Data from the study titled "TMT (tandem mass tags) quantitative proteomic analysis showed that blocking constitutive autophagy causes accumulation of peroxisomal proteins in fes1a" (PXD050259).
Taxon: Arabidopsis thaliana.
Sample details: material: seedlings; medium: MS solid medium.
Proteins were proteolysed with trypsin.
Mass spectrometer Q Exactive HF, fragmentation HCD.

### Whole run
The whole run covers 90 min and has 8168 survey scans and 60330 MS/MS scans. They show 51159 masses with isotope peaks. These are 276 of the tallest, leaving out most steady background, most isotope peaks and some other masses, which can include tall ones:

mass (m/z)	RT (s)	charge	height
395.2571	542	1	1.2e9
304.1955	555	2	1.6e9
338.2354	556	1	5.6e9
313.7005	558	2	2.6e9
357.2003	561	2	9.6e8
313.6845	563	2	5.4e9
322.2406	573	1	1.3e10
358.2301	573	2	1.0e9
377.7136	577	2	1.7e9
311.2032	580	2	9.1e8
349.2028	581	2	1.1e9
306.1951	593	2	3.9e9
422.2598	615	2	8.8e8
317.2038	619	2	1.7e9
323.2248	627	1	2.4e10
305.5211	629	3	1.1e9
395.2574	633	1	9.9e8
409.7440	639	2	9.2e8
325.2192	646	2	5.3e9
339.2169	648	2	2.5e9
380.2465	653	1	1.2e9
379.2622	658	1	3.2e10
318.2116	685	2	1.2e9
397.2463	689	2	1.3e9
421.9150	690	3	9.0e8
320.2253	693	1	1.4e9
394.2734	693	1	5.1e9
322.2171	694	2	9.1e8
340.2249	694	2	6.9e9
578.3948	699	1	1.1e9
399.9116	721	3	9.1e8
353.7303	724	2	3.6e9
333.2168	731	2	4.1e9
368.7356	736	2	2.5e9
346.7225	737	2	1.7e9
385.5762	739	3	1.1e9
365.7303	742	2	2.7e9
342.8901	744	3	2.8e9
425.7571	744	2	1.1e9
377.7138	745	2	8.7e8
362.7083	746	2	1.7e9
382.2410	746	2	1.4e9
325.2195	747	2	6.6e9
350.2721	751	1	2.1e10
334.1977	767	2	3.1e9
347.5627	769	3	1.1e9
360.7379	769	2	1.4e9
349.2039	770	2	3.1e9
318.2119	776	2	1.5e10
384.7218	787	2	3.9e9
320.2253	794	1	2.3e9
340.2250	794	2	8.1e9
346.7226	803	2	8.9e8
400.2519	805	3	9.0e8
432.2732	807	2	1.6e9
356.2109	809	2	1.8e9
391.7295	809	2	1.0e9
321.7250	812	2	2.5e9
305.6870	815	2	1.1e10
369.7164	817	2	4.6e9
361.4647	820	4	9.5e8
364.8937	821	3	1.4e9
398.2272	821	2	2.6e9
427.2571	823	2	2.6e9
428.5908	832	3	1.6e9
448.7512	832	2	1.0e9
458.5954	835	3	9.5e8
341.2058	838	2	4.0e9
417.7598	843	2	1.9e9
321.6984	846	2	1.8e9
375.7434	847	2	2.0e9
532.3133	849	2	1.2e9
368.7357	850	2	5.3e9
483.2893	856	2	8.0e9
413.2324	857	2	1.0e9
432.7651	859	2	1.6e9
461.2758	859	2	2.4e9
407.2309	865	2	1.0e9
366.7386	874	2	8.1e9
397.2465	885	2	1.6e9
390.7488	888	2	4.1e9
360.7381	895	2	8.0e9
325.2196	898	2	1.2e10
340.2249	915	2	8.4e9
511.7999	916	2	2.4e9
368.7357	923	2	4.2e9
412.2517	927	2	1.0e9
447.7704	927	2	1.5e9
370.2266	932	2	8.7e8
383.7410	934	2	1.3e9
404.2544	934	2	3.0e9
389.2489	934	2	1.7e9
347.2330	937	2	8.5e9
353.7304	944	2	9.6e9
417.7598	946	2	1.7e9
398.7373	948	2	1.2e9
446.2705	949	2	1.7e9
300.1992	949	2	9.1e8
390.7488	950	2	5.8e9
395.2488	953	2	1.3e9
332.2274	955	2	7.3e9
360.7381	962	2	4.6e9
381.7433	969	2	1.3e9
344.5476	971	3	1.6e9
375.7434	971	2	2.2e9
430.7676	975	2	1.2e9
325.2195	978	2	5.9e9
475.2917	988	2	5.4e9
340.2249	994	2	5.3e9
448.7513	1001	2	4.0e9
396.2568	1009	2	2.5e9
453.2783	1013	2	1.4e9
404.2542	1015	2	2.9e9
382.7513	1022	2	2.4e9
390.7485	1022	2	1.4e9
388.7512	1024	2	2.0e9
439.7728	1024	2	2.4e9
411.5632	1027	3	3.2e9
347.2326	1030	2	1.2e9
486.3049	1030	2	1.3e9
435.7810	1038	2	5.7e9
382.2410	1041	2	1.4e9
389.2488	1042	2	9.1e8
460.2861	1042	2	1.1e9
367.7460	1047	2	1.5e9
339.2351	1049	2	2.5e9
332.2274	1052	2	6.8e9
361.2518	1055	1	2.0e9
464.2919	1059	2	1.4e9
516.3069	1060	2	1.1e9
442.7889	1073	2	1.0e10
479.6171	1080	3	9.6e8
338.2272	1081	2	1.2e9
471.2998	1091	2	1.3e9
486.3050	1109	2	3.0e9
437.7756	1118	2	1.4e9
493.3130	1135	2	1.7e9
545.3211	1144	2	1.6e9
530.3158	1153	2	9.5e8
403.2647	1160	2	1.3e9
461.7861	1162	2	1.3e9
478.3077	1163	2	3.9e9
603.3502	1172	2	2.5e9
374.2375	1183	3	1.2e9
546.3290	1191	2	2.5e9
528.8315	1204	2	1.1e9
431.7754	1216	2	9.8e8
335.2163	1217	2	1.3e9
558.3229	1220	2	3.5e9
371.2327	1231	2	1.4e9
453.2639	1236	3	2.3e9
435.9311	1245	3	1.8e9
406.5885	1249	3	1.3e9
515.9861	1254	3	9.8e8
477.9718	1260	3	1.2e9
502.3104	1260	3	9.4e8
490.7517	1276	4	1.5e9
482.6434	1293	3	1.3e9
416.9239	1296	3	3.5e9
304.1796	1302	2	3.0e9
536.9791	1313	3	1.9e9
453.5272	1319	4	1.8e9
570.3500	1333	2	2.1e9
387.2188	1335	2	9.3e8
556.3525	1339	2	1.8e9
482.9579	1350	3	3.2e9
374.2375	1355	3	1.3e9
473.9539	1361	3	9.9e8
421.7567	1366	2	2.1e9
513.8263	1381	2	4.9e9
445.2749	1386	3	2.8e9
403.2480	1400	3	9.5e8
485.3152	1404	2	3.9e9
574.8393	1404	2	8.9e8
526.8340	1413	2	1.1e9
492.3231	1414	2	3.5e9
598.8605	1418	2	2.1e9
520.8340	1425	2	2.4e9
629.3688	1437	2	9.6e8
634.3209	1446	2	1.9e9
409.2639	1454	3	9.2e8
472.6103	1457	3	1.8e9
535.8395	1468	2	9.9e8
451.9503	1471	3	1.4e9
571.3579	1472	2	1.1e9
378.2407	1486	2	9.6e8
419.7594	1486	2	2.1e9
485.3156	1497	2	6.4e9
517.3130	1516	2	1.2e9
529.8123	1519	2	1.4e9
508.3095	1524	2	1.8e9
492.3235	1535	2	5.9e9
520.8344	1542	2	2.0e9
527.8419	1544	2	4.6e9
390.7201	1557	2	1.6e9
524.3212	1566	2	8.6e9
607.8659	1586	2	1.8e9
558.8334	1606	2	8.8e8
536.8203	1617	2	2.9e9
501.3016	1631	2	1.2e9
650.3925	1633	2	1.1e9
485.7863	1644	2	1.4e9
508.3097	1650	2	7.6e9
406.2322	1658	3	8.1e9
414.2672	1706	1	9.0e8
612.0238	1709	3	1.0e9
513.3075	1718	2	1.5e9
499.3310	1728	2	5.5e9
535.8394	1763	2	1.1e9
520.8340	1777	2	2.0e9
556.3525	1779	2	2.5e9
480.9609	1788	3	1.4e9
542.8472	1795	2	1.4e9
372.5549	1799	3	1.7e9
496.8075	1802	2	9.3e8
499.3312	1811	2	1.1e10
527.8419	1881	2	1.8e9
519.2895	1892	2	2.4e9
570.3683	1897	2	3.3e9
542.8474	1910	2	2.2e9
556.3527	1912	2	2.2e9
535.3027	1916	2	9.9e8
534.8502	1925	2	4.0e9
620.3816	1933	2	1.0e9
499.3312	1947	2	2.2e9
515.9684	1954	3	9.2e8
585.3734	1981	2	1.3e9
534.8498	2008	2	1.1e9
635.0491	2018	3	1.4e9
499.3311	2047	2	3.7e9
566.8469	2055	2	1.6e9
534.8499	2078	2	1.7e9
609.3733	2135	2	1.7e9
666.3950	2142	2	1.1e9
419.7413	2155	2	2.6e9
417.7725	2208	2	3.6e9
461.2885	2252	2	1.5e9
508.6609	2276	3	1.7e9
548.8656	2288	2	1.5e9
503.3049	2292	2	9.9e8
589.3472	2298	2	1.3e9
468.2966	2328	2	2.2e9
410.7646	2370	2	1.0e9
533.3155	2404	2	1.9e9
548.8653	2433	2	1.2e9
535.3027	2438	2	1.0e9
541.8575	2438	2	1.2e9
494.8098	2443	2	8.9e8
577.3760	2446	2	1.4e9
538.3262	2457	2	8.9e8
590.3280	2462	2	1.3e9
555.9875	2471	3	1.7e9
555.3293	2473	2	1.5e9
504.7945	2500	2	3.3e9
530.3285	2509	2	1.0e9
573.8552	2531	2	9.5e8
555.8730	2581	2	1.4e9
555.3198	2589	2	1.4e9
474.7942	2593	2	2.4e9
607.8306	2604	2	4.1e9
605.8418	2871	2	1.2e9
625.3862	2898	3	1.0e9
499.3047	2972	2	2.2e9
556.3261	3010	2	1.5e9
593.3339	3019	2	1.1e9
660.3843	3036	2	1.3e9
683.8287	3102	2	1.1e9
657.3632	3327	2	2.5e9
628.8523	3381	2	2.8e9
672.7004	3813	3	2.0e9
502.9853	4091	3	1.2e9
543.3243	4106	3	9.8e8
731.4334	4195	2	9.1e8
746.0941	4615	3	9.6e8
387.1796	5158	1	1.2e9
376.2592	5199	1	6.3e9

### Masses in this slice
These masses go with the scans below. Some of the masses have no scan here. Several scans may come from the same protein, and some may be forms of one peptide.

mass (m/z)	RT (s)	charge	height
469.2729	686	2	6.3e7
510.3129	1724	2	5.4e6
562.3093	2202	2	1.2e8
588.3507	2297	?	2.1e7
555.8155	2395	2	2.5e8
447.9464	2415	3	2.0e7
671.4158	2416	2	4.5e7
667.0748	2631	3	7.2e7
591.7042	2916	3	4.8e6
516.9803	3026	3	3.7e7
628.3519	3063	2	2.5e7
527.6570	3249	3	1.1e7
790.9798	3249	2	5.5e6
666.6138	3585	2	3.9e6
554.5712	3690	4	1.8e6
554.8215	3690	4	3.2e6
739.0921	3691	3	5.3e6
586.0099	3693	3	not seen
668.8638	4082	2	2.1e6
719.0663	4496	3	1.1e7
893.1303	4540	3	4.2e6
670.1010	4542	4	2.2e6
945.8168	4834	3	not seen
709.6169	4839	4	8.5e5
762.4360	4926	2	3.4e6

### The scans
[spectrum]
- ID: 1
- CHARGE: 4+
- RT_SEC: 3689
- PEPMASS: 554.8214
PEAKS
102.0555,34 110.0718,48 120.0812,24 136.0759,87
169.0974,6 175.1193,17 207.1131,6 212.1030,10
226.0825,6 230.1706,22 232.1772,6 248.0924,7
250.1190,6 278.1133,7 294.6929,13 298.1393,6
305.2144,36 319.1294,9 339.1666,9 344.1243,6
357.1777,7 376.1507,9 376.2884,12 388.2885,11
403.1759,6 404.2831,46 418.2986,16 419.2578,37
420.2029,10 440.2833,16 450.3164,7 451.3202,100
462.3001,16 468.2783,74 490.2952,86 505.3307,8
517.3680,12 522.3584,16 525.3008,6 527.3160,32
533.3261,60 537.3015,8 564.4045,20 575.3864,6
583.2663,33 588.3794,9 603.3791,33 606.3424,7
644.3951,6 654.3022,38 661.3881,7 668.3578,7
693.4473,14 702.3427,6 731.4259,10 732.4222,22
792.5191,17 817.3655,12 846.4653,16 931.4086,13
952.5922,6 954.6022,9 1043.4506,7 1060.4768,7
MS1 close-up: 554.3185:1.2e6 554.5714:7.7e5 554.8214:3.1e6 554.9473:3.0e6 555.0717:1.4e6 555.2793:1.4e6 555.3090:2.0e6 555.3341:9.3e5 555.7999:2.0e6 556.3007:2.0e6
Fragment assignments: 451.3202 [y1]; 564.4045 [y2]; 693.4473 [y3]; 792.5191 [y4]; 404.2831 [b1]; 533.3261 [b2]; 376.2884 [a1]; 505.3307 [a2]; 357.1777 [DLQ internal]; 102.0555 [immonium E]; 110.0718 [immonium H]; 305.2144 [cleaved tag]
Best match: (tmtpro)-VEPNSDLQHVVEIK(tmtpro) with an M+1 precursor (confidence 0.90)
Protein: Methionine aminopeptidase 1A (MAP1A, Q9SLN5)

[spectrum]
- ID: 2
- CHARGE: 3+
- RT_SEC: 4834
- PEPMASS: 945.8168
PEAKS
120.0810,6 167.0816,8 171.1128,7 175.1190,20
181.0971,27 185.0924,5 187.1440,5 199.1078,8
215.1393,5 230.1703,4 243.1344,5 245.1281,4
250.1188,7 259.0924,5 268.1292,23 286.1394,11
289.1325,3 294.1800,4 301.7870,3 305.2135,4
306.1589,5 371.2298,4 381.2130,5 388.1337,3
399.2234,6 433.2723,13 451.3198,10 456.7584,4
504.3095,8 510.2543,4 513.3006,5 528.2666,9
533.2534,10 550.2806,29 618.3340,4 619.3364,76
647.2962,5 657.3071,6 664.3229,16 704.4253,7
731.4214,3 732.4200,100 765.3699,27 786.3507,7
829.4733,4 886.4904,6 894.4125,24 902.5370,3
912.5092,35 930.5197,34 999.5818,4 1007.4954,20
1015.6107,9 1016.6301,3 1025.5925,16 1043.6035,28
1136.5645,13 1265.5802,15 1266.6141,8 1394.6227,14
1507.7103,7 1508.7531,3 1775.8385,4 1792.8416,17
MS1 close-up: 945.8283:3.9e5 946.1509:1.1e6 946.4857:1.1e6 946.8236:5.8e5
Fragment assignments: 175.1190 [y1]; 306.1589 [y2]; 550.2806 [y4]; 664.3229 [y5]; 765.3699 [y6]; 894.4125 [y7]; 1007.4954 [y8]; 1265.5802 [y10]; 1394.6227 [y11]; 1507.7103 [y12]; 1792.8416 [y15]; 433.2723 [b1]; 504.3095 [b2]; 619.3364 [b3]; 732.4200 [b4]; 829.4733 [b5]; 930.5197 [b6]; 1043.6035 [b7]; 289.1325 [y2-17]; 533.2534 [y4-17]; 647.2962 [y5-17]; 912.5092 [b6-18]; 1025.5925 [b7-18]; 704.4253 [a4]; 1015.6107 [a7]; 167.0816 [PS-18 internal]; 171.1128 [PT-28 internal]; 181.0971 [PT-18 internal]; 185.0924 [PS internal]; 187.1440 [TI-28 internal]; 199.1078 [PT internal]; 215.1393 [TI internal]; 243.1344 [LE internal]; 245.1281 [PF internal]; 259.0924 [EE internal]; 268.1292 [PST-18 internal]; 286.1394 [PST internal]; 388.1337 [EEE internal]; 399.2234 [TIPS internal]; 528.2666 [PSTLE internal]; 657.3071 [PSTLEE internal]; 120.0810 [immonium F]; 305.2135 [cleaved tag]
Best match: (tmtpro)-QADLPTIPSTLEEELETNPFMR (confidence 0.99)
Protein: Hydroxyacylglutathione hydrolase cytoplasmic (GLX2-2, O24496)

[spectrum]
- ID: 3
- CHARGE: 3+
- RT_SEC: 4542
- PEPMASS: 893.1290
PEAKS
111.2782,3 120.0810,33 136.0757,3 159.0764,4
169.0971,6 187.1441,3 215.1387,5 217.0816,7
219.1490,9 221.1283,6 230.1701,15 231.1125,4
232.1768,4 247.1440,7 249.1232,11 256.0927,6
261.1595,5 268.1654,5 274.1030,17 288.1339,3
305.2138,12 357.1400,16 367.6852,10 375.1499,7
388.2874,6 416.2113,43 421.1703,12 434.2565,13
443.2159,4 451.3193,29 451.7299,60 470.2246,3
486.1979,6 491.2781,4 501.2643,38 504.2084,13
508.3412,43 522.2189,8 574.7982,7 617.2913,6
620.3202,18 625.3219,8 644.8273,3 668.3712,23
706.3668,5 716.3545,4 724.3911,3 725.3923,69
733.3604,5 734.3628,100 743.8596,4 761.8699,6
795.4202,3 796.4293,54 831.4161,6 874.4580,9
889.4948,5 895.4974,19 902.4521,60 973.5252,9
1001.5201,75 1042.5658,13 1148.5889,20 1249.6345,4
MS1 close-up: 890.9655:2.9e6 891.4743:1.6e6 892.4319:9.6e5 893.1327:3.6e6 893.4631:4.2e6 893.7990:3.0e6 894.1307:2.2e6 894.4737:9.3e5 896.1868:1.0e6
Fragment assignments: 451.3193 [y1]; 508.3412 [y2]; 668.3712 [y3]; 725.3923 [y4]; 796.4293 [y5]; 895.4974 [y6]; 1042.5658 [y7]; 434.2565 [b1]; 491.2781 [b2]; 620.3202 [b3]; 734.3628 [b4]; 831.4161 [b5]; 902.4521 [b6]; 1001.5201 [b7]; 1148.5889 [b8]; 1249.6345 [b9]; 706.3668 [y11-17^2]; 716.3545 [b4-18]; 874.4580 [a6]; 973.5252 [a7]; 159.0764 [TG internal]; 169.0971 [PA internal]; 187.1441 [TL-28 internal]; 215.1387 [TL internal]; 217.0816 [DT internal]; 219.1490 [VF-28 internal]; 221.1283 [FT-28 internal]; 231.1125 [FT-18 internal]; 247.1440 [VF internal]; 249.1232 [FT internal]; 256.0927 [TGD-18 internal]; 261.1595 [LF internal]; 268.1654 [PAV internal]; 274.1030 [TGD internal]; 375.1499 [TGDT internal]; 421.1703 [FTGD internal]; 120.0810 [immonium F]; 305.2138 [cleaved tag]
Best match: (tmtpro)-EGENPAVFTGDTLFVAGC(cam)GK(tmtpro) (confidence 0.99)
Protein: Hydroxyacylglutathione hydrolase cytoplasmic (GLX2-2, O24496)

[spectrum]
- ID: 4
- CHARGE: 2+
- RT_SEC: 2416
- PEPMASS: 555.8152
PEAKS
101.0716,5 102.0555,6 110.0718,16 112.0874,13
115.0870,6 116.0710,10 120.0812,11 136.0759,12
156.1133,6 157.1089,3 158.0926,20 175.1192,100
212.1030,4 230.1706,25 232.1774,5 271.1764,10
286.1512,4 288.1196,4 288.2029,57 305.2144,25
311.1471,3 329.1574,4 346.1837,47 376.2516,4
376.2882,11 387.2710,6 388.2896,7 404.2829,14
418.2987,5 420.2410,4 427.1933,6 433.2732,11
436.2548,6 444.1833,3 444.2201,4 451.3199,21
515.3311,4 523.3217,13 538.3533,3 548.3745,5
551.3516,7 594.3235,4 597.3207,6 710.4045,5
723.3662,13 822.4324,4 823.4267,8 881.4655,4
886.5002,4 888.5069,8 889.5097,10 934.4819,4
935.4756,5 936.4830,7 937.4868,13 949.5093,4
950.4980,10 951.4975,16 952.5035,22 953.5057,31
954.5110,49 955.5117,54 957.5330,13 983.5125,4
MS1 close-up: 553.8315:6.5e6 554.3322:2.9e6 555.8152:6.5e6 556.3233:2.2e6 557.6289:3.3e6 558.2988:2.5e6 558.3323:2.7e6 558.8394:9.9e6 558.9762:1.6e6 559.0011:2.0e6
Fragment assignments: 175.1192 [y1]; 346.1837 [y3]; 404.2829 [b1]; 551.3516 [b2]; 157.1089 [y1-18]; 158.0926 [y1-17]; 329.1574 [y3-17]; 444.1833 [y4-17]; 376.2882 [a1]; 112.0874 [immonium R-17]; 120.0812 [immonium F]; 305.2144 [cleaved tag]
Best match: (tmtpro)-VFVDGNR (confidence 0.75); else anything else (confidence 0.25)
Protein: Protease inhibitor (At2g38870, Q9ZV18), if the peptide is right
Further peaks fit a co-eluting peptide: (tmtpro)-MSAEVIR [z=2] - 288.2029 [y2]; 387.2710 [y3]; 594.3235 [b3]; 723.3662 [b4]; 822.4324 [b5]

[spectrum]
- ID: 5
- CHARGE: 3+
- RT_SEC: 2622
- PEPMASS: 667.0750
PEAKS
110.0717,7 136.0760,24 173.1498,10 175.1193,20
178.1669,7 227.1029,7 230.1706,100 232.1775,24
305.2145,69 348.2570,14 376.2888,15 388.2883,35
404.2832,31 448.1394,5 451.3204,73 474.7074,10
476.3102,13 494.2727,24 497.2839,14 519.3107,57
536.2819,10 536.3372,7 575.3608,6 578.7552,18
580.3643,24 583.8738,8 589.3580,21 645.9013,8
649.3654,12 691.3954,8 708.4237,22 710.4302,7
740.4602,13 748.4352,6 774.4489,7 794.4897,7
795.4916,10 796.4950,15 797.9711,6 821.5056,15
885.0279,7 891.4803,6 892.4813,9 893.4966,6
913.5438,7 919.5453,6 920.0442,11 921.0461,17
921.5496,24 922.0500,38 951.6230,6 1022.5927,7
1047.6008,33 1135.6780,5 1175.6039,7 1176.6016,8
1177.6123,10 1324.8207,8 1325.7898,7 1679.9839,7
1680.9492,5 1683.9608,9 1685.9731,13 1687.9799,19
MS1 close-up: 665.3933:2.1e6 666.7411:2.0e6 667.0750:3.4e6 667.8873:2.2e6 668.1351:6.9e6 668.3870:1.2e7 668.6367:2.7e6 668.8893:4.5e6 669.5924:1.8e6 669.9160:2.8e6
Fragment assignments: 451.3204 [y1]; 580.3643 [y2]; 708.4237 [y3]; 821.5056 [y4]; 1047.6008 [y6]; 740.4602 [y7^2]; 797.9711 [y8^2]; 404.2832 [b1]; 519.3107 [b2]; 476.3102 [b3^2]; 589.3580 [b5^2]; 645.9013 [b6^2]; 774.4489 [b8^2]; 691.3954 [y3-17]; 376.2888 [a1]; 305.2145 [cleaved tag]
Best match: (tmtpro)-VDK(tmtpro)PEIQEK(tmtpro) with an M+1 precursor (confidence 0.99)
Protein: Hydroxyacylglutathione hydrolase cytoplasmic (GLX2-2, O24496)

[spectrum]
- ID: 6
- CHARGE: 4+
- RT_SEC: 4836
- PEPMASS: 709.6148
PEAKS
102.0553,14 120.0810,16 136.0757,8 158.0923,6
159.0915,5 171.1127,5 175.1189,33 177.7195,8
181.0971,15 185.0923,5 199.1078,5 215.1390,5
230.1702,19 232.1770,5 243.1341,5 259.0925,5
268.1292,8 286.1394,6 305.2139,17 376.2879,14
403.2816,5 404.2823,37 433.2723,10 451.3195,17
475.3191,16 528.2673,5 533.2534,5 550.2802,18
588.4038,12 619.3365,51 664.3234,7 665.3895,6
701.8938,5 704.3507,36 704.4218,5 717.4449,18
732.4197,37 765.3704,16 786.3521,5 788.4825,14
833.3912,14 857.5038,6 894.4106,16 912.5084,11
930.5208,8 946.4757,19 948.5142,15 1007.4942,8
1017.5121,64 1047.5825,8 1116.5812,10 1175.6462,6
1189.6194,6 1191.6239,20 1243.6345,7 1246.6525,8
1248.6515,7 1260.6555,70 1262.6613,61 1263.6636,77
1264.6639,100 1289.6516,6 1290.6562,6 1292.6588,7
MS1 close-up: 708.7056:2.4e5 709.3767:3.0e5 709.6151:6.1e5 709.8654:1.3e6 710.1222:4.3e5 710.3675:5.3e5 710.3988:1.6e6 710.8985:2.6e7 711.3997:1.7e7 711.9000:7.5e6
Same neutral mass as scan 2, in a different charge state and at about the same time. Recurring here: scan 2's b4, b6, y1, y4, y5, y6, y7 and y8.
Fragment assignments: 175.1189 [y1]; 550.2802 [y4]; 664.3234 [y5]; 765.3704 [y6]; 894.4106 [y7]; 1007.4942 [y8]; 433.2723 [b1]; 619.3365 [b3]; 732.4197 [b4]; 930.5208 [b6]; 158.0923 [y1-17]; 533.2534 [y4-17]; 912.5084 [b6-18]; 704.4218 [a4]; 268.1292 [PST-18 internal]; 286.1394 [PST internal]; 528.2673 [PSTLE internal]; 102.0553 [immonium E]; 120.0810 [immonium F]; 305.2139 [cleaved tag]
Best match: (tmtpro)-QADLPTIPSTLEEELETNPFMR (confidence 0.90)
Protein: Hydroxyacylglutathione hydrolase cytoplasmic (GLX2-2, O24496)

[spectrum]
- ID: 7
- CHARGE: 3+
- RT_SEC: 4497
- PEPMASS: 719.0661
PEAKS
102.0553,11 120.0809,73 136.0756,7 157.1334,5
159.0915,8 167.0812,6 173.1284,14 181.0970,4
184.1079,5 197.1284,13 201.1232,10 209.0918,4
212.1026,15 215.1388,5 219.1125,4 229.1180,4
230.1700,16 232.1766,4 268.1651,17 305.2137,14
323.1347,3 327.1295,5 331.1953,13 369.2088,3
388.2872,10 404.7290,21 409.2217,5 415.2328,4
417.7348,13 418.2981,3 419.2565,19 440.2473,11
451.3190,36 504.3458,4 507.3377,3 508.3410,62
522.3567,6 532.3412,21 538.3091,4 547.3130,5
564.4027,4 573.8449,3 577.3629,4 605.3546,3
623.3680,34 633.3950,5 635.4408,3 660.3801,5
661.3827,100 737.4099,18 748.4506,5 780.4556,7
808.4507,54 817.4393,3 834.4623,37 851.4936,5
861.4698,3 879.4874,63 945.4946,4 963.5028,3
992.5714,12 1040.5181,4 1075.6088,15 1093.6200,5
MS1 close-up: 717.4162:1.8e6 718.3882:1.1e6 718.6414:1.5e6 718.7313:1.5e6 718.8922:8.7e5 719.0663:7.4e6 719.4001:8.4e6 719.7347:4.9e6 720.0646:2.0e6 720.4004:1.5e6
Fragment assignments: 451.3190 [y1]; 508.3410 [y2]; 623.3680 [y3]; 737.4099 [y4]; 369.2088 [y4^2]; 834.4623 [y5]; 417.7348 [y5^2]; 963.5028 [y6]; 419.2565 [b1]; 532.3412 [b2]; 661.3827 [b3]; 808.4507 [b4]; 879.4874 [b5]; 992.5714 [b6]; 1093.6200 [b7]; 605.3546 [y3-18]; 817.4393 [y5-17]; 409.2217 [y5-17^2]; 945.4946 [y6-18]; 861.4698 [b5-18]; 1075.6088 [b7-18]; 504.3458 [a2]; 780.4556 [a4]; 851.4936 [a5]; 173.1284 [TV-28 internal]; 184.1079 [PN-28 internal]; 197.1284 [LT-18 internal]; 201.1232 [TV internal]; 212.1026 [PN internal]; 215.1388 [LT internal]; 219.1125 [FA internal]; 229.1180 [VE internal]; 327.1295 [PNN(deam) internal]; 102.0553 [immonium E]; 120.0809 [immonium F]; 305.2137 [cleaved tag]
Best match: (tmtpro)-NLEFALTVEPNN(deam)GK(tmtpro) (confidence 0.99)
Protein: Hydroxyacylglutathione hydrolase cytoplasmic (GLX2-2, O24496)

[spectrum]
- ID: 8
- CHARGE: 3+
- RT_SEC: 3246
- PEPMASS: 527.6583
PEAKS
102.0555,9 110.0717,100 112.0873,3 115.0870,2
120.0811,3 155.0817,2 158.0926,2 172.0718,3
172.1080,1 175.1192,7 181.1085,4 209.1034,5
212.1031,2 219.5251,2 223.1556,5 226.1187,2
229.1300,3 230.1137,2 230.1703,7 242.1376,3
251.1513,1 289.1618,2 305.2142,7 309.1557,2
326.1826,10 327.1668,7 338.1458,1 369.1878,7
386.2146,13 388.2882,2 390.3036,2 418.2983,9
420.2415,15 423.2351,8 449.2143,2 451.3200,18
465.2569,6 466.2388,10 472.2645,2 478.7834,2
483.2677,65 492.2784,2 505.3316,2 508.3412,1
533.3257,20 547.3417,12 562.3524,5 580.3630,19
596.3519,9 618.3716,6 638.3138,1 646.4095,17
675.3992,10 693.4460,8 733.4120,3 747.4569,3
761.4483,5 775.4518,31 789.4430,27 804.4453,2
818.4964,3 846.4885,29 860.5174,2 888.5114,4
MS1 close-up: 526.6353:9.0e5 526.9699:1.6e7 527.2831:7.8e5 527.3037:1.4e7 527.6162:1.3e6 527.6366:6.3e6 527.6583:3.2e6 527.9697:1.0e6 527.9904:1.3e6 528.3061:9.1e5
Fragment assignments: 451.3200 [y1]; 580.3630 [y2]; 693.4460 [y3]; 418.2983 [b1]; 547.3417 [b2]; 675.3992 [b4]; 789.4430 [b5]; 888.5114 [b6]; 562.3524 [y2-18]; 390.3036 [a1]; 761.4483 [a5]; 860.5174 [a6]; 102.0555 [immonium E]; 305.2142 [cleaved tag]
Best match: (tmtpro)-IEAGNVIEK(tmtpro) (confidence 0.85); else anything else (confidence 0.15)
Protein: Multifunctional methyltransferase subunit TRM112 homolog A (TRM112A, Q8LFJ5)
Further peaks fit a co-eluting peptide: (tmtpro)-DLLEAHIPPGGR [z=3] - 175.1192 [y1]; 289.1618 [y3]; 386.2146 [y4]; 483.2677 [y5]; 533.3257 [b2]; 596.3519 [y6]; 646.4095 [b3]; 733.4120 [y7]; 775.4518 [b4]; 804.4453 [y8]; 846.4885 [b5]

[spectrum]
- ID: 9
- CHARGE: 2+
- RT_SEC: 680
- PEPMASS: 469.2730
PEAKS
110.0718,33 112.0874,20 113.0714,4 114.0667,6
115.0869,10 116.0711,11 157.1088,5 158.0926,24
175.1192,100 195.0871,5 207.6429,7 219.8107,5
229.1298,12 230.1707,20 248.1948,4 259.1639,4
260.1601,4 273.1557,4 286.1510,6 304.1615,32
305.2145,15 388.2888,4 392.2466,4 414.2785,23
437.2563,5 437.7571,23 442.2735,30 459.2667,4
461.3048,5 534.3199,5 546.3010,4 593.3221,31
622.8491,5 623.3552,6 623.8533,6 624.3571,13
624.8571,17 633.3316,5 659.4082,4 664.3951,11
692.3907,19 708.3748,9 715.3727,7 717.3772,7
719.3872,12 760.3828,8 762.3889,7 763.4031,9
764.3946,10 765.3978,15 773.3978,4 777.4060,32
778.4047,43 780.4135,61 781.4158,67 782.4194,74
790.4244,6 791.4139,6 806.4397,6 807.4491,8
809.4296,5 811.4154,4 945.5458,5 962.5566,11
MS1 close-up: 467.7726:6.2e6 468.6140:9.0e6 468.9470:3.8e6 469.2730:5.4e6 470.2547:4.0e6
Fragment assignments: 175.1192 [y1]; 459.2667 [y5]; 546.3010 [y6]; 392.2466 [b1]; 593.3221 [b4]; 692.3907 [b5]; 157.1088 [y1-18]; 158.0926 [y1-17]; 229.1298 [y2-17]; 664.3951 [a5]; 112.0874 [immonium R-17]; 305.2145 [cleaved tag]
Best match: (tmtpro)-SSGGVAR (confidence 0.80); else anything else (confidence 0.20)
Protein: Small ribosomal subunit protein eS19x (RPS19C, Q9FNP8), if the peptide is right

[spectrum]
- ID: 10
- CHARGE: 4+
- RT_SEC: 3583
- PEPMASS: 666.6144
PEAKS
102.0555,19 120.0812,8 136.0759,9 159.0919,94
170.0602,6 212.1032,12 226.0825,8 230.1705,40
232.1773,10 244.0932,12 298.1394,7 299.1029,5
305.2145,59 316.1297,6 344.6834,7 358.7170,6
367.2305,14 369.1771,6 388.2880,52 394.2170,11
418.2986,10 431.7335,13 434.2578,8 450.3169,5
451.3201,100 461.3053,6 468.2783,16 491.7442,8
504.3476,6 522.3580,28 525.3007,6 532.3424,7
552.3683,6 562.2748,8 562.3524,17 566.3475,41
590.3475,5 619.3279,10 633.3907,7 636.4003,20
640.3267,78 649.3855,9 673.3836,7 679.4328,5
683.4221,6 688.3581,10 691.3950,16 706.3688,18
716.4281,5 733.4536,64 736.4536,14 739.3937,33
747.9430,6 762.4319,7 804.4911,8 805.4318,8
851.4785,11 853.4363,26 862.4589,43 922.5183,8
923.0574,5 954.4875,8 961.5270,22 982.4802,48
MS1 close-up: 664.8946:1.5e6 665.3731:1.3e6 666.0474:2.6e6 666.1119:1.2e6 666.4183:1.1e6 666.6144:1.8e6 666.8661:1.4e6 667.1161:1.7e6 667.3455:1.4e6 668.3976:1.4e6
Fragment assignments: 451.3201 [y1]; 522.3580 [y2]; 636.4003 [y3]; 733.4536 [y4]; 367.2305 [y4^2]; 804.4911 [y5]; 683.4221 [y7^2]; 747.9430 [y8^2]; 468.2783 [b1]; 525.3007 [b2]; 640.3267 [b3]; 739.3937 [b4]; 853.4363 [b5]; 982.4802 [b6]; 504.3476 [y2-18]; 716.4281 [y4-17]; 358.7170 [y4-17^2]; 954.4875 [a6]; 212.1032 [PN internal]; 226.0825 [NE-18 internal]; 244.0932 [NE internal]; 316.1297 [EW internal]; 562.3524 [EK(tmtpro) internal]; 633.3907 [EK(tmtpro)A internal]; 673.3836 [EEK(tmtpro)-18 internal]; 691.3950 [EEK(tmtpro) internal]; 762.4319 [EEK(tmtpro)A internal]; 102.0555 [immonium E]; 136.0759 [immonium Y]; 159.0919 [immonium W]; 305.2145 [cleaved tag]
Best match: (tmtpro)-YGDVNEWEEK(tmtpro)APNAK(tmtpro) with an M+1 precursor (confidence 0.99)
Protein: Extradiol ring-cleavage dioxygenase (LIGB, Q949R4)

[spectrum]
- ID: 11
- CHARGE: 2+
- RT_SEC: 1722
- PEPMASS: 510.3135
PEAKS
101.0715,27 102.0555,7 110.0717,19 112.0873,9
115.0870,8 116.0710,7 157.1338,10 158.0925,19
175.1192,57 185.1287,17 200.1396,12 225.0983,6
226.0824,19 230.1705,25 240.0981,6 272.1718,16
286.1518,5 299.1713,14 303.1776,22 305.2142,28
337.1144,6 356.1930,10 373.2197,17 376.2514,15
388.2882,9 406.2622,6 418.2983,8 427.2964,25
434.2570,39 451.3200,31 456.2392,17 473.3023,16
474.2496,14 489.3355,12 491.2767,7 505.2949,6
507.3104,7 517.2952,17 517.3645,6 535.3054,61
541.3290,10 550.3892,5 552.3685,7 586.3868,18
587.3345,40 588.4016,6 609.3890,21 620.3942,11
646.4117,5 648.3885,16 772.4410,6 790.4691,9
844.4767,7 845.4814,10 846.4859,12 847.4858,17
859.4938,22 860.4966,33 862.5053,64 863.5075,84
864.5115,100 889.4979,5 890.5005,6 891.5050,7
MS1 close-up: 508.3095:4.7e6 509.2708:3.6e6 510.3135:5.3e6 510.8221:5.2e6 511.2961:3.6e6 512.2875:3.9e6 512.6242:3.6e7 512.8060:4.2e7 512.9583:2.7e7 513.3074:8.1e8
Fragment assignments: 175.1192 [y1]; 303.1776 [y3]; 376.2514 [b1]; 489.3355 [b2]; 588.4016 [b3]; 158.0925 [y1-17]; 286.1518 [y3-17]; 102.0555 [immonium E]; 112.0873 [immonium R-17]; 305.2142 [cleaved tag]
Best match: (tmtpro)-ALVEGAR (confidence 0.40); else anything else (confidence 0.60)
Protein: Multifunctional methyltransferase subunit TRM112 homolog A (TRM112A, Q8LFJ5), if the peptide is right

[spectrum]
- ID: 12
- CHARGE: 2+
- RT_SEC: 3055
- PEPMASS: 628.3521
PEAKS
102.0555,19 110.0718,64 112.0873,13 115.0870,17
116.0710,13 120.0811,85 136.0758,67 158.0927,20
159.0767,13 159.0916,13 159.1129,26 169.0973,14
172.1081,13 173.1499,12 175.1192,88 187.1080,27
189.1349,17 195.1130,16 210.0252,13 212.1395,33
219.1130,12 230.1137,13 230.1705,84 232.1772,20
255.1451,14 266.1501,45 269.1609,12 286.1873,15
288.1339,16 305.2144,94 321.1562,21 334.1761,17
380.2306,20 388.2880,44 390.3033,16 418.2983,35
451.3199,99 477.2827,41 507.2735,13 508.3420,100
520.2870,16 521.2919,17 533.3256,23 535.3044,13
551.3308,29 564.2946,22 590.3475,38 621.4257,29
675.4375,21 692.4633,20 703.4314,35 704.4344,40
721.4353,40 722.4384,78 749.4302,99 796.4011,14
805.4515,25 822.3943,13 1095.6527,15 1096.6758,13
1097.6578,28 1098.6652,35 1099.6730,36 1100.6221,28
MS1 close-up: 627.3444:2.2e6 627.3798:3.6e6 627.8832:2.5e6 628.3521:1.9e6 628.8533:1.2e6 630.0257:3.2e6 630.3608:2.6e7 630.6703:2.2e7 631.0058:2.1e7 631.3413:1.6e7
Fragment assignments: 175.1192 [y1]; 749.4302 [y7]; 507.2735 [b2]; 564.2946 [b3]; 158.0927 [y1-17]; 321.1562 [y2-17]; 112.0873 [immonium R-17]; 136.0758 [immonium Y]; 305.2144 [cleaved tag]
Best match: (tmtpro)-SDGIAGLYR (confidence 0.98)
Protein: ADP,ATP carrier protein 2, mitochondrial (AAC2, P40941)

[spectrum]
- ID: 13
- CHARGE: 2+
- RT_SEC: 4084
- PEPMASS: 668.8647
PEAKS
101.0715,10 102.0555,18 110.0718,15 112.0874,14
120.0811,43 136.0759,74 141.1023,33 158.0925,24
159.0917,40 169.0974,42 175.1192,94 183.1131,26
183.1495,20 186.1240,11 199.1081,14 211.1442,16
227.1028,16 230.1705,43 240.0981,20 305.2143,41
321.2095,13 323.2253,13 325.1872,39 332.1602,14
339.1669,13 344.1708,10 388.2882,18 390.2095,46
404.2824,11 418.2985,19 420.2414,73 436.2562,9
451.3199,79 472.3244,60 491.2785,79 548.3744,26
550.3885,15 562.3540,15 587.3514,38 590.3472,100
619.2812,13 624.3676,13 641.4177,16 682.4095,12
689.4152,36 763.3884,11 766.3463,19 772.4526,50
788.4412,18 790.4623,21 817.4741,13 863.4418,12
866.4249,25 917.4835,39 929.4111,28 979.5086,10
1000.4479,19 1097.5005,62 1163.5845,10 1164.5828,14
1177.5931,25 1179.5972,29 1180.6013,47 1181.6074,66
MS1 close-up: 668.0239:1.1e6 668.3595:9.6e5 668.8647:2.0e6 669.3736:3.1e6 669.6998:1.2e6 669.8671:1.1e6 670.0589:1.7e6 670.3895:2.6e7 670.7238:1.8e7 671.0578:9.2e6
Fragment assignments: 175.1192 [y1]; 788.4412 [y7]; 917.4835 [y8]; 420.2414 [b1]; 863.4418 [b6]; 158.0925 [y1-17]; 344.1708 [y2-17]; 102.0555 [immonium E]; 112.0874 [immonium R-17]; 159.0917 [immonium W]; 305.2143 [cleaved tag]
Best match: (tmtpro)-DEGIGSLWR (confidence 0.98)
Protein: ADP,ATP carrier protein 2, mitochondrial (AAC2, P40941)
Further peaks fit a co-eluting peptide: (tmtpro)-MTVDDLIAR [z=2] - 472.3244 [y4]; 587.3514 [y5]; 866.4249 [b5]; 979.5086 [b6]

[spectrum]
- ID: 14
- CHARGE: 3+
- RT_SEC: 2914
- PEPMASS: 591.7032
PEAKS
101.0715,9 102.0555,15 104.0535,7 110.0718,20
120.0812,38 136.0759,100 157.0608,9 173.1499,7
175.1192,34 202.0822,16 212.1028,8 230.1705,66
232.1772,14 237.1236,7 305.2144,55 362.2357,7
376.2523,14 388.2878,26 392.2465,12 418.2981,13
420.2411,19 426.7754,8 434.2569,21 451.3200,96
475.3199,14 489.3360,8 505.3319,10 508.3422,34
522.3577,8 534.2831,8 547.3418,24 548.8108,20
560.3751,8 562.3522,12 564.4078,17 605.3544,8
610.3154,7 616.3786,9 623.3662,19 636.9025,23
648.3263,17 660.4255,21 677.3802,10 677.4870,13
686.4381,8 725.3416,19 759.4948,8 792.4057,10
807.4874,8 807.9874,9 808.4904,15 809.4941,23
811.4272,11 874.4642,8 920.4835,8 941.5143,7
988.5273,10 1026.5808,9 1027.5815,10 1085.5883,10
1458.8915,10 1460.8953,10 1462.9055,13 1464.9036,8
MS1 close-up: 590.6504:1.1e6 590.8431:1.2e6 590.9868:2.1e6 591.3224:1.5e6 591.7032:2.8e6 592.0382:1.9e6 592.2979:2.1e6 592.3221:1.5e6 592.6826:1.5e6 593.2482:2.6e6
Fragment assignments: 451.3200 [y1]; 564.4078 [y2]; 677.4870 [y3]; 426.7754 [b2^2]; 548.8108 [b4^2]; 605.3544 [b5^2]; 102.0555 [immonium E]; 305.2144 [cleaved tag]
Best match: (tmtpro)-K(tmtpro)DEDLLK(tmtpro) (confidence 0.55); else anything else (confidence 0.45)
Protein: Disease resistance protein RPP13 (RPP13, Q9M667), if the peptide is right

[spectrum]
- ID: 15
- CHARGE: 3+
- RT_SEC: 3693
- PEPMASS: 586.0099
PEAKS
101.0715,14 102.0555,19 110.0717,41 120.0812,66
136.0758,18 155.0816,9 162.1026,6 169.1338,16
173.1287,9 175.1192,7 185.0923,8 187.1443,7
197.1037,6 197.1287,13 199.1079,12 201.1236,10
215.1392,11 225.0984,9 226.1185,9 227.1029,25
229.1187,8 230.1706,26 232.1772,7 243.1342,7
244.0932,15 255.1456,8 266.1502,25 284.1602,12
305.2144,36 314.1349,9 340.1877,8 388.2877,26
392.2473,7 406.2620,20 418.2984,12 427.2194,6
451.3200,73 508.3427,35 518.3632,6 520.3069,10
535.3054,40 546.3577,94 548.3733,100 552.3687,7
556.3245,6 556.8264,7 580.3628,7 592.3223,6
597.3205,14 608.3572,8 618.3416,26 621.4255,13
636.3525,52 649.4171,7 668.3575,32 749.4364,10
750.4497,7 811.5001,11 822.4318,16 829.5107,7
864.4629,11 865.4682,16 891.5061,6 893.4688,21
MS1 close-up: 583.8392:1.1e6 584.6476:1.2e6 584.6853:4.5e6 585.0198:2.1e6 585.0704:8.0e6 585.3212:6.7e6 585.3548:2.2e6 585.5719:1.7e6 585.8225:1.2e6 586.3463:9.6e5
Fragment assignments: 451.3200 [y1]; 508.3427 [y2]; 621.4255 [y3]; 597.3205 [b2]; 668.3575 [b3]; 822.4318 [b5]; 893.4688 [b6]; 865.4682 [a6]; 226.1185 [APG internal]; 102.0555 [immonium E]; 136.0758 [immonium Y]; 305.2144 [cleaved tag]
Best match: (tmtpro)-YEAPGAIELGK(tmtpro) (confidence 0.95)
Protein: Extradiol ring-cleavage dioxygenase (LIGB, Q949R4)

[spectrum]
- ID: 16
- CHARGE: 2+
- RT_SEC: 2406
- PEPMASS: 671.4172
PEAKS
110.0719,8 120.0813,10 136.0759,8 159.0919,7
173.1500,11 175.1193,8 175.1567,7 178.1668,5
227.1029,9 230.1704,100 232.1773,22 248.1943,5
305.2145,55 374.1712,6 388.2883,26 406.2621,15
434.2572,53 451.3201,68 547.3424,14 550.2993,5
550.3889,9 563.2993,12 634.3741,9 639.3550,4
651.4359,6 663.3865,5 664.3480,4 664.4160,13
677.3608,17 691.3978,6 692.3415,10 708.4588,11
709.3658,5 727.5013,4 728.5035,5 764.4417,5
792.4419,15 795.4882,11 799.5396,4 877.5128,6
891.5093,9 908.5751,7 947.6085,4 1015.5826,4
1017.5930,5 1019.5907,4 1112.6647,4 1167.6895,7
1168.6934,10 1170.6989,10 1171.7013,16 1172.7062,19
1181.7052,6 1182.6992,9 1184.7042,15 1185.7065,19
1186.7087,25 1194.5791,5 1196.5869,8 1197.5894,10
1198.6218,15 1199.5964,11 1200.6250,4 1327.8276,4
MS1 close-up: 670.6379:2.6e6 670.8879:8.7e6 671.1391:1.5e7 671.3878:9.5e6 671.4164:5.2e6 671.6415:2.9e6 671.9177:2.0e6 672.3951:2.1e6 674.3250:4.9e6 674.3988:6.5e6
Fragment assignments: 451.3201 [y1]; 550.3889 [y2]; 651.4359 [y3]; 708.4588 [y4]; 795.4882 [y5]; 908.5751 [y6]; 434.2572 [b1]; 547.3424 [b2]; 634.3741 [b3]; 691.3978 [b4]; 792.4419 [b5]; 891.5093 [b6]; 406.2621 [a1]; 305.2145 [cleaved tag]
Best match: (tmtpro)-ELSGTVK(tmtpro) (confidence 0.99)
Protein: Large ribosomal subunit protein uL11x (RPL12C, Q9FF52)

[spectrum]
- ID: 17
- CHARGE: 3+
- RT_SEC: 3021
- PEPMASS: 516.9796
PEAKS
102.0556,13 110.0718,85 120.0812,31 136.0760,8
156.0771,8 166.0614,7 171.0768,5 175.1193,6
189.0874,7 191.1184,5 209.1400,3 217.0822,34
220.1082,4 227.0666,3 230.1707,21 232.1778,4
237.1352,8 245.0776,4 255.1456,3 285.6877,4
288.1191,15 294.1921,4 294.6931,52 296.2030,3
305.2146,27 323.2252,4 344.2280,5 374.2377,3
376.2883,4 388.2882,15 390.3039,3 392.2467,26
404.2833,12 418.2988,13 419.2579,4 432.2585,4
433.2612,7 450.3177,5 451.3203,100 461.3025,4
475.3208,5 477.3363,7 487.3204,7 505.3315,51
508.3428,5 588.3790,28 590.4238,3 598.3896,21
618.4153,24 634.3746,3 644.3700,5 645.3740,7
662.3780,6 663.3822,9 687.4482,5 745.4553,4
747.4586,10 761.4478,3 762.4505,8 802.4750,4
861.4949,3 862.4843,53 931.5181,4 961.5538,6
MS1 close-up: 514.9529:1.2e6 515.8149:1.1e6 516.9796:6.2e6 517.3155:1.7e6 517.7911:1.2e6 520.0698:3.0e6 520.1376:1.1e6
Fragment assignments: 451.3203 [y1]; 588.3790 [y2]; 294.6931 [y2^2]; 687.4482 [y3]; 344.2280 [y3^2]; 802.4750 [y4]; 931.5181 [y5]; 392.2467 [b1]; 505.3315 [b2]; 618.4153 [b3]; 747.4586 [b4]; 862.4843 [b5]; 961.5538 [b6]; 487.3204 [b2-18]; 477.3363 [a2]; 590.4238 [a3]; 209.1400 [VH-28 internal]; 217.0822 [ED-28 internal]; 227.0666 [ED-18 internal]; 237.1352 [VH internal]; 245.0776 [ED internal]; 102.0556 [immonium E]; 110.0718 [immonium H]; 305.2146 [cleaved tag]
Best match: (tmtpro)-SLIEDVHK(tmtpro) (confidence 0.99)
Protein: [Pyruvate dehydrogenase (acetyl-transferring)] kinase, mitochondrial (PDK, Q9SBJ1)

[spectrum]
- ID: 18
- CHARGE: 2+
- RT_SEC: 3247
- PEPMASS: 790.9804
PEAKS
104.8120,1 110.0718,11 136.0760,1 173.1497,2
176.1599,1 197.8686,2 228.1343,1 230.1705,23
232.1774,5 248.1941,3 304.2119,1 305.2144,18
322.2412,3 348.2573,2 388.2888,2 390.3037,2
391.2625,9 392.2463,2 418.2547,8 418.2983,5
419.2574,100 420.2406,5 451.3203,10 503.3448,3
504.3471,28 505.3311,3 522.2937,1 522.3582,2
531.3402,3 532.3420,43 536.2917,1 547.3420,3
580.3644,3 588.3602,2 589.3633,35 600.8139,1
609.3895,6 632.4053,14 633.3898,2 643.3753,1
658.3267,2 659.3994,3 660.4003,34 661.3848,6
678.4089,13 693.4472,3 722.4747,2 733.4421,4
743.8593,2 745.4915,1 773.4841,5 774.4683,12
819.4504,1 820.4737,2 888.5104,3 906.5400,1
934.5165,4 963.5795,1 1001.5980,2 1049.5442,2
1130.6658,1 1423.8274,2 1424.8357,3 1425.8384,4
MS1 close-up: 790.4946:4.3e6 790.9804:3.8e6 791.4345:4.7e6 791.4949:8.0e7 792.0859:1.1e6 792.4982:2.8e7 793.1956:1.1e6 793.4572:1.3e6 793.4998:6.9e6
The same neutral mass as scan 8, at another charge and at about the same time. Recurring here: that scan's b1, b2, b6, y1, y2 and y3.
Fragment assignments: 451.3203 [y1]; 580.3644 [y2]; 693.4472 [y3]; 963.5795 [y6]; 418.2983 [b1]; 547.3420 [b2]; 888.5104 [b6]; 1001.5980 [b7]; 390.3037 [a1]; 305.2144 [cleaved tag]
Best match: (tmtpro)-IEAGNVIEK(tmtpro) (confidence 0.85); else anything else (confidence 0.15)
Protein: Multifunctional methyltransferase subunit TRM112 homolog A (TRM112A, Q8LFJ5)

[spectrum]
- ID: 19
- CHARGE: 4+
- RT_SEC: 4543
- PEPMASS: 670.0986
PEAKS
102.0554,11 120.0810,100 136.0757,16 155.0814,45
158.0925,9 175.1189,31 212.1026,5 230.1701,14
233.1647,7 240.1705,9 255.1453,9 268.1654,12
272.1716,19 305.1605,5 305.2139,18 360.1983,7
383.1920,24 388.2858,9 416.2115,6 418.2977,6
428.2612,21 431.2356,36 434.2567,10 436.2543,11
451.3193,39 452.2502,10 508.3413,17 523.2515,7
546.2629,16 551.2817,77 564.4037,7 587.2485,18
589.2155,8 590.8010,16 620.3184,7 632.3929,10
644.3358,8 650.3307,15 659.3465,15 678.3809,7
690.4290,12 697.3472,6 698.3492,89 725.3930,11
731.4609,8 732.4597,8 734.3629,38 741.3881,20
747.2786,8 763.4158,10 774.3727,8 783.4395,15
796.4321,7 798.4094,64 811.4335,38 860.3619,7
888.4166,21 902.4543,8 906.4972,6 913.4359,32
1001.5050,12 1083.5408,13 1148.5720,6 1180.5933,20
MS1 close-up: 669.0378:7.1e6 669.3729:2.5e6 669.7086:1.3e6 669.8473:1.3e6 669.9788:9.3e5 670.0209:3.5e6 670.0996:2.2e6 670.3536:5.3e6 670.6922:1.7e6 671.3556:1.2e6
Same neutral mass as scan 3, at another charge and at about the same time. The peaks in common include that scan's b1, b3, b4, b6, y1, y2, y4 and y5.
Fragment assignments: 451.3193 [y1]; 508.3413 [y2]; 725.3930 [y4]; 796.4321 [y5]; 434.2567 [b1]; 620.3184 [b3]; 734.3629 [b4]; 902.4543 [b6]; 268.1654 [PAV internal]; 102.0554 [immonium E]; 120.0810 [immonium F]; 305.2139 [cleaved tag]
Best match: (tmtpro)-EGENPAVFTGDTLFVAGC(cam)GK(tmtpro) (confidence 0.99)
Protein: Hydroxyacylglutathione hydrolase cytoplasmic (GLX2-2, O24496)

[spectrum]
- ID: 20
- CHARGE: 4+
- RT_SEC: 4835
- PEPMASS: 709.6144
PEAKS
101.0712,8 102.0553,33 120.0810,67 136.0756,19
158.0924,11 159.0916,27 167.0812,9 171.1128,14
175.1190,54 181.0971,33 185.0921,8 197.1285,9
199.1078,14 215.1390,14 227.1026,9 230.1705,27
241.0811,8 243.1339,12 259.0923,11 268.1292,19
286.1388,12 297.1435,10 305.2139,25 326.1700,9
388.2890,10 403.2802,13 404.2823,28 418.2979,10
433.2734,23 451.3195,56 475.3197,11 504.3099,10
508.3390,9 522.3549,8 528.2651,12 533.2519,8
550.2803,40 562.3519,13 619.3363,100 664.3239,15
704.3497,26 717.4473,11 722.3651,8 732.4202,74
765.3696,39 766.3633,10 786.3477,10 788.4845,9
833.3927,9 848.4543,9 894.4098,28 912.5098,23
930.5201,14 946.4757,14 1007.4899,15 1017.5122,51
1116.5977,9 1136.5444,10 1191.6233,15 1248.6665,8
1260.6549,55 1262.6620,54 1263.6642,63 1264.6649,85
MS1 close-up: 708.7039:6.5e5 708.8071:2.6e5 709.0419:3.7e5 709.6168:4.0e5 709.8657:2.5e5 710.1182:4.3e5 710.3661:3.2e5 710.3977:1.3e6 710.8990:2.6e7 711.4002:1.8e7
Same neutral mass as scan 2, in a different charge state and at about the same time. The peaks in common include scan 2's b4, b6, y1, y4, y5, y6, y7 and y8.
Fragment assignments: 175.1190 [y1]; 550.2803 [y4]; 664.3239 [y5]; 765.3696 [y6]; 894.4098 [y7]; 1007.4899 [y8]; 1136.5444 [y9]; 433.2734 [b1]; 504.3099 [b2]; 619.3363 [b3]; 732.4202 [b4]; 930.5201 [b6]; 158.0924 [y1-17]; 533.2519 [y4-17]; 912.5098 [b6-18]; 268.1292 [PST-18 internal]; 286.1388 [PST internal]; 326.1700 [DLP internal]; 528.2651 [PSTLE internal]; 101.0712 [immonium Q]; 102.0553 [immonium E]; 120.0810 [immonium F]; 305.2139 [cleaved tag]
Best match: (tmtpro)-QADLPTIPSTLEEELETNPFMR (confidence 0.99)
Protein: Hydroxyacylglutathione hydrolase cytoplasmic (GLX2-2, O24496)

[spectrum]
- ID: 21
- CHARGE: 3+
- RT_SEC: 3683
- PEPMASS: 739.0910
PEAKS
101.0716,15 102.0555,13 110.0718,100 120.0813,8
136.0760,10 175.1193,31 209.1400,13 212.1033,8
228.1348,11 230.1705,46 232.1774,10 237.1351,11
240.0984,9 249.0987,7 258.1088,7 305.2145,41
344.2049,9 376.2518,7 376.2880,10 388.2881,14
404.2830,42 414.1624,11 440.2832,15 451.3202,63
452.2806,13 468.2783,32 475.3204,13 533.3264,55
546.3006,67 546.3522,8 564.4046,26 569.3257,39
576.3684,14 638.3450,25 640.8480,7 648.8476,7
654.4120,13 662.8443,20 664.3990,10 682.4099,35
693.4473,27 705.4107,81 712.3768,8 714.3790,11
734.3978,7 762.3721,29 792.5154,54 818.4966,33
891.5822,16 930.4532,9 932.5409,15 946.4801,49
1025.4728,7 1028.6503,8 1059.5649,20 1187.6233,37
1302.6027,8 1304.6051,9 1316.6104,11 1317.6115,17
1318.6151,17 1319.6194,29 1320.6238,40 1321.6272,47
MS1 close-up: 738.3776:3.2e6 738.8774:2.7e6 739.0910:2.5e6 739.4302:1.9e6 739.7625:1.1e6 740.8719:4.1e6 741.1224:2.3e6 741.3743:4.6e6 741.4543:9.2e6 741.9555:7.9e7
Fragment assignments: 451.3202 [y1]; 564.4046 [y2]; 693.4473 [y3]; 792.5154 [y4]; 891.5822 [y5]; 1028.6503 [y6]; 404.2830 [b1]; 533.3264 [b2]; 946.4801 [b6]; 1059.5649 [b7]; 1187.6233 [b8]; 662.8443 [b9^2]; 712.3768 [b10^2]; 376.2880 [a1]; 414.1624 [PNSD internal]; 101.0716 [immonium Q]; 102.0555 [immonium E]; 110.0718 [immonium H]; 305.2145 [cleaved tag]
Best match: (tmtpro)-VEPNSDLQHVVEIK(tmtpro) (confidence 0.99)
Protein: Methionine aminopeptidase 1A (MAP1A, Q9SLN5)
Further peaks fit a co-eluting peptide: (tmtpro)-FFDTDSGNIR [z=2] - 175.1193 [y1]; 546.3006 [y5]; 714.3790 [b3]; 762.3721 [y7]; 930.4532 [b5]

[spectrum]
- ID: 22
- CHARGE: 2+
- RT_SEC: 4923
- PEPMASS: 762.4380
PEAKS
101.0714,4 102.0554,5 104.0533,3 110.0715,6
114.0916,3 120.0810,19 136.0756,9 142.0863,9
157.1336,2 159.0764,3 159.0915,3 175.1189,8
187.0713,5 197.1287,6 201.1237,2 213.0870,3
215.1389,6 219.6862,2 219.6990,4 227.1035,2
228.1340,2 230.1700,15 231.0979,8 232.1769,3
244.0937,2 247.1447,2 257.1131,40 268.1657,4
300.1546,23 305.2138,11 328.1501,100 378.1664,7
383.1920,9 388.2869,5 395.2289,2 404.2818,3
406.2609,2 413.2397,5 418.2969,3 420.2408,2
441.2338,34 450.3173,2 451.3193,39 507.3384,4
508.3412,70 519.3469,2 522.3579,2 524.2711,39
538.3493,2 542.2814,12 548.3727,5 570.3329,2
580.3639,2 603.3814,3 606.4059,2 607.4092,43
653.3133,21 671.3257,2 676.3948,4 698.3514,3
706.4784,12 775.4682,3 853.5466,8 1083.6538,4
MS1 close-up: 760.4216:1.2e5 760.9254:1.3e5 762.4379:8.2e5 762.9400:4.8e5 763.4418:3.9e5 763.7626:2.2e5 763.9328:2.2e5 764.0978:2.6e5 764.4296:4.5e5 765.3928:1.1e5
Fragment assignments: 451.3193 [y1]; 508.3412 [y2]; 607.4092 [y3]; 706.4784 [y4]; 853.5466 [y5]; 142.0863 [b1]; 257.1131 [b2]; 328.1501 [b3]; 441.2338 [b4]; 542.2814 [b5]; 671.3257 [b6]; 524.2711 [b5-18]; 653.3133 [b6-18]; 114.0916 [a1]; 300.1546 [a3]; 413.2397 [a4]; 159.0764 [DA-28 internal]; 187.0713 [DA internal]; 197.1287 [IT-18 internal]; 213.0870 [TE-18 internal]; 215.1389 [IT internal]; 231.0979 [TE internal]; 247.1447 [FV internal]; 378.1664 [TEF internal]; 102.0554 [immonium E]; 120.0810 [immonium F]; 305.2138 [cleaved tag]
Best match: (ac)-VDAITEFVVGK(tmtpro) (confidence 0.99)
Protein: Disease resistance protein RPP13 (RPP13, Q9M667) (or a close relative)

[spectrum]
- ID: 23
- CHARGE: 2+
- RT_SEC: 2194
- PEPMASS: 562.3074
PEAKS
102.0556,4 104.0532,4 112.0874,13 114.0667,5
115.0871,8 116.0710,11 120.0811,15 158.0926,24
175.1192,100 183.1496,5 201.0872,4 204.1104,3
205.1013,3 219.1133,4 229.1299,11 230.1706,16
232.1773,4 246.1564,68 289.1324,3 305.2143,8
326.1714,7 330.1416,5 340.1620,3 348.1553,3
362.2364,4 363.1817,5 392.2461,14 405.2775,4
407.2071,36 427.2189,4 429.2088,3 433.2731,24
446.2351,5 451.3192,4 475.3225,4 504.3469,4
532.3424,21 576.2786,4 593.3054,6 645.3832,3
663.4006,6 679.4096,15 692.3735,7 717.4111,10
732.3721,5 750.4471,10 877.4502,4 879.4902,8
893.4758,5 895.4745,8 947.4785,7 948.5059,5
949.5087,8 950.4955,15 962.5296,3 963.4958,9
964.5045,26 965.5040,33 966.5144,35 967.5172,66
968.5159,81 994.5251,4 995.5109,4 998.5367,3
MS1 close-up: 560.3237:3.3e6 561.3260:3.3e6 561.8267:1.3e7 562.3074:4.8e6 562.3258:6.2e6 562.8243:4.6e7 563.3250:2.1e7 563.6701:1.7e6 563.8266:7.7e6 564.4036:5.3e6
Fragment assignments: 175.1192 [y1]; 407.2071 [y3]; 732.3721 [y6]; 392.2461 [b1]; 717.4111 [b4]; 949.5087 [b6]; 158.0926 [y1-17]; 289.1324 [y2-17]; 326.1714 [PID internal]; 427.2189 [PIDT internal]; 104.0532 [immonium M]; 112.0874 [immonium R-17]; 305.2143 [cleaved tag]
Best match: (tmtpro)-SPIDTMR (confidence 0.75); else anything else (confidence 0.25)
Protein: Hydroxyacylglutathione hydrolase cytoplasmic (GLX2-2, O24496), if the peptide is right
Further peaks fit a co-eluting peptide: (tmtpro)-QVFAEAR [z=2] - 246.1564 [y2]; 446.2351 [y4]; 532.3424 [b2]; 593.3054 [y5]; 679.4096 [b3]; 692.3735 [y6]; 750.4471 [b4]; 879.4902 [b5]

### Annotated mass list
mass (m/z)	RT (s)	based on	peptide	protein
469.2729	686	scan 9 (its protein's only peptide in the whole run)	(tmtpro)-SSGGVAR (uncertain)	RPS19C, if the peptide is right (rests on one peptide)
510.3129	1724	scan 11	(tmtpro)-ALVEGAR (only a guess)	TRM112A, if the peptide is right
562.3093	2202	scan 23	(tmtpro)-SPIDTMR (uncertain)	GLX2-2, if the peptide is right
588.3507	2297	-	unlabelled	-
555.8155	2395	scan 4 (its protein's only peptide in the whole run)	(tmtpro)-VFVDGNR (uncertain)	Protease inhibitor (Q9ZV18), if the peptide is right (rests on one peptide)
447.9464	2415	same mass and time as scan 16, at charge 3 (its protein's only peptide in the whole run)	(tmtpro)-ELSGTVK(tmtpro)	RPL12C (rests on one peptide)
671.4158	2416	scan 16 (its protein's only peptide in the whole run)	(tmtpro)-ELSGTVK(tmtpro)	RPL12C (rests on one peptide)
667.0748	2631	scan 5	(tmtpro)-VDK(tmtpro)PEIQEK(tmtpro) with an M+1 precursor	GLX2-2
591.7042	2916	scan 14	(tmtpro)-K(tmtpro)DEDLLK(tmtpro) (uncertain)	RPP13, if the peptide is right
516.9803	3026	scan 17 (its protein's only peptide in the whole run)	(tmtpro)-SLIEDVHK(tmtpro)	PDK (rests on one peptide)
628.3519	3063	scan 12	(tmtpro)-SDGIAGLYR	AAC2
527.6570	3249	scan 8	(tmtpro)-IEAGNVIEK(tmtpro)	TRM112A
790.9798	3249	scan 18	(tmtpro)-IEAGNVIEK(tmtpro)	TRM112A
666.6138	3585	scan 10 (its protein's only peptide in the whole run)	(tmtpro)-YGDVNEWEEK(tmtpro)APNAK(tmtpro) with an M+1 precursor	LIGB (rests on one peptide)
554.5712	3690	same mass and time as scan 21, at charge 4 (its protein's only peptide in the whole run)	(tmtpro)-VEPNSDLQHVVEIK(tmtpro)	MAP1A (rests on one peptide)
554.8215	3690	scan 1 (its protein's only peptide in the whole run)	(tmtpro)-VEPNSDLQHVVEIK(tmtpro) with an M+1 precursor	MAP1A (rests on one peptide)
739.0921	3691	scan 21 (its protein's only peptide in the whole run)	(tmtpro)-VEPNSDLQHVVEIK(tmtpro)	MAP1A (rests on one peptide)
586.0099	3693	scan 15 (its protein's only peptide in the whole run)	(tmtpro)-YEAPGAIELGK(tmtpro)	LIGB (rests on one peptide)
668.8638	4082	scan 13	(tmtpro)-DEGIGSLWR	AAC2
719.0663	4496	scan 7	(tmtpro)-NLEFALTVEPNN(deam)GK(tmtpro)	GLX2-2
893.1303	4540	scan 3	(tmtpro)-EGENPAVFTGDTLFVAGC(cam)GK(tmtpro)	GLX2-2
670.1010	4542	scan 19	(tmtpro)-EGENPAVFTGDTLFVAGC(cam)GK(tmtpro)	GLX2-2
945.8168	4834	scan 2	(tmtpro)-QADLPTIPSTLEEELETNPFMR	GLX2-2
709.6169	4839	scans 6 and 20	(tmtpro)-QADLPTIPSTLEEELETNPFMR	GLX2-2
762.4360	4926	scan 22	(ac)-VDAITEFVVGK(tmtpro)	RPP13 (or a close relative)

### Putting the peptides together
- Scans 2, 3, 5, 6, 7, 19 and 20: 4 peptides of Hydroxyacylglutathione hydrolase cytoplasmic (GLX2-2, O24496). These scans cover residues 125-144, 180-193 and 206-236 of its 258 residues. Scan 23 may belong here too.
- Scans 10 and 15: 2 peptides of Extradiol ring-cleavage dioxygenase (LIGB, Q949R4). These scans cover residues 82-92 and 207-221 of its 269 residues.
- Scans 12 and 13: 2 peptides of ADP,ATP carrier protein 2, mitochondrial (AAC2, P40941). These scans cover residues 141-149 and 246-254 of its 385 residues.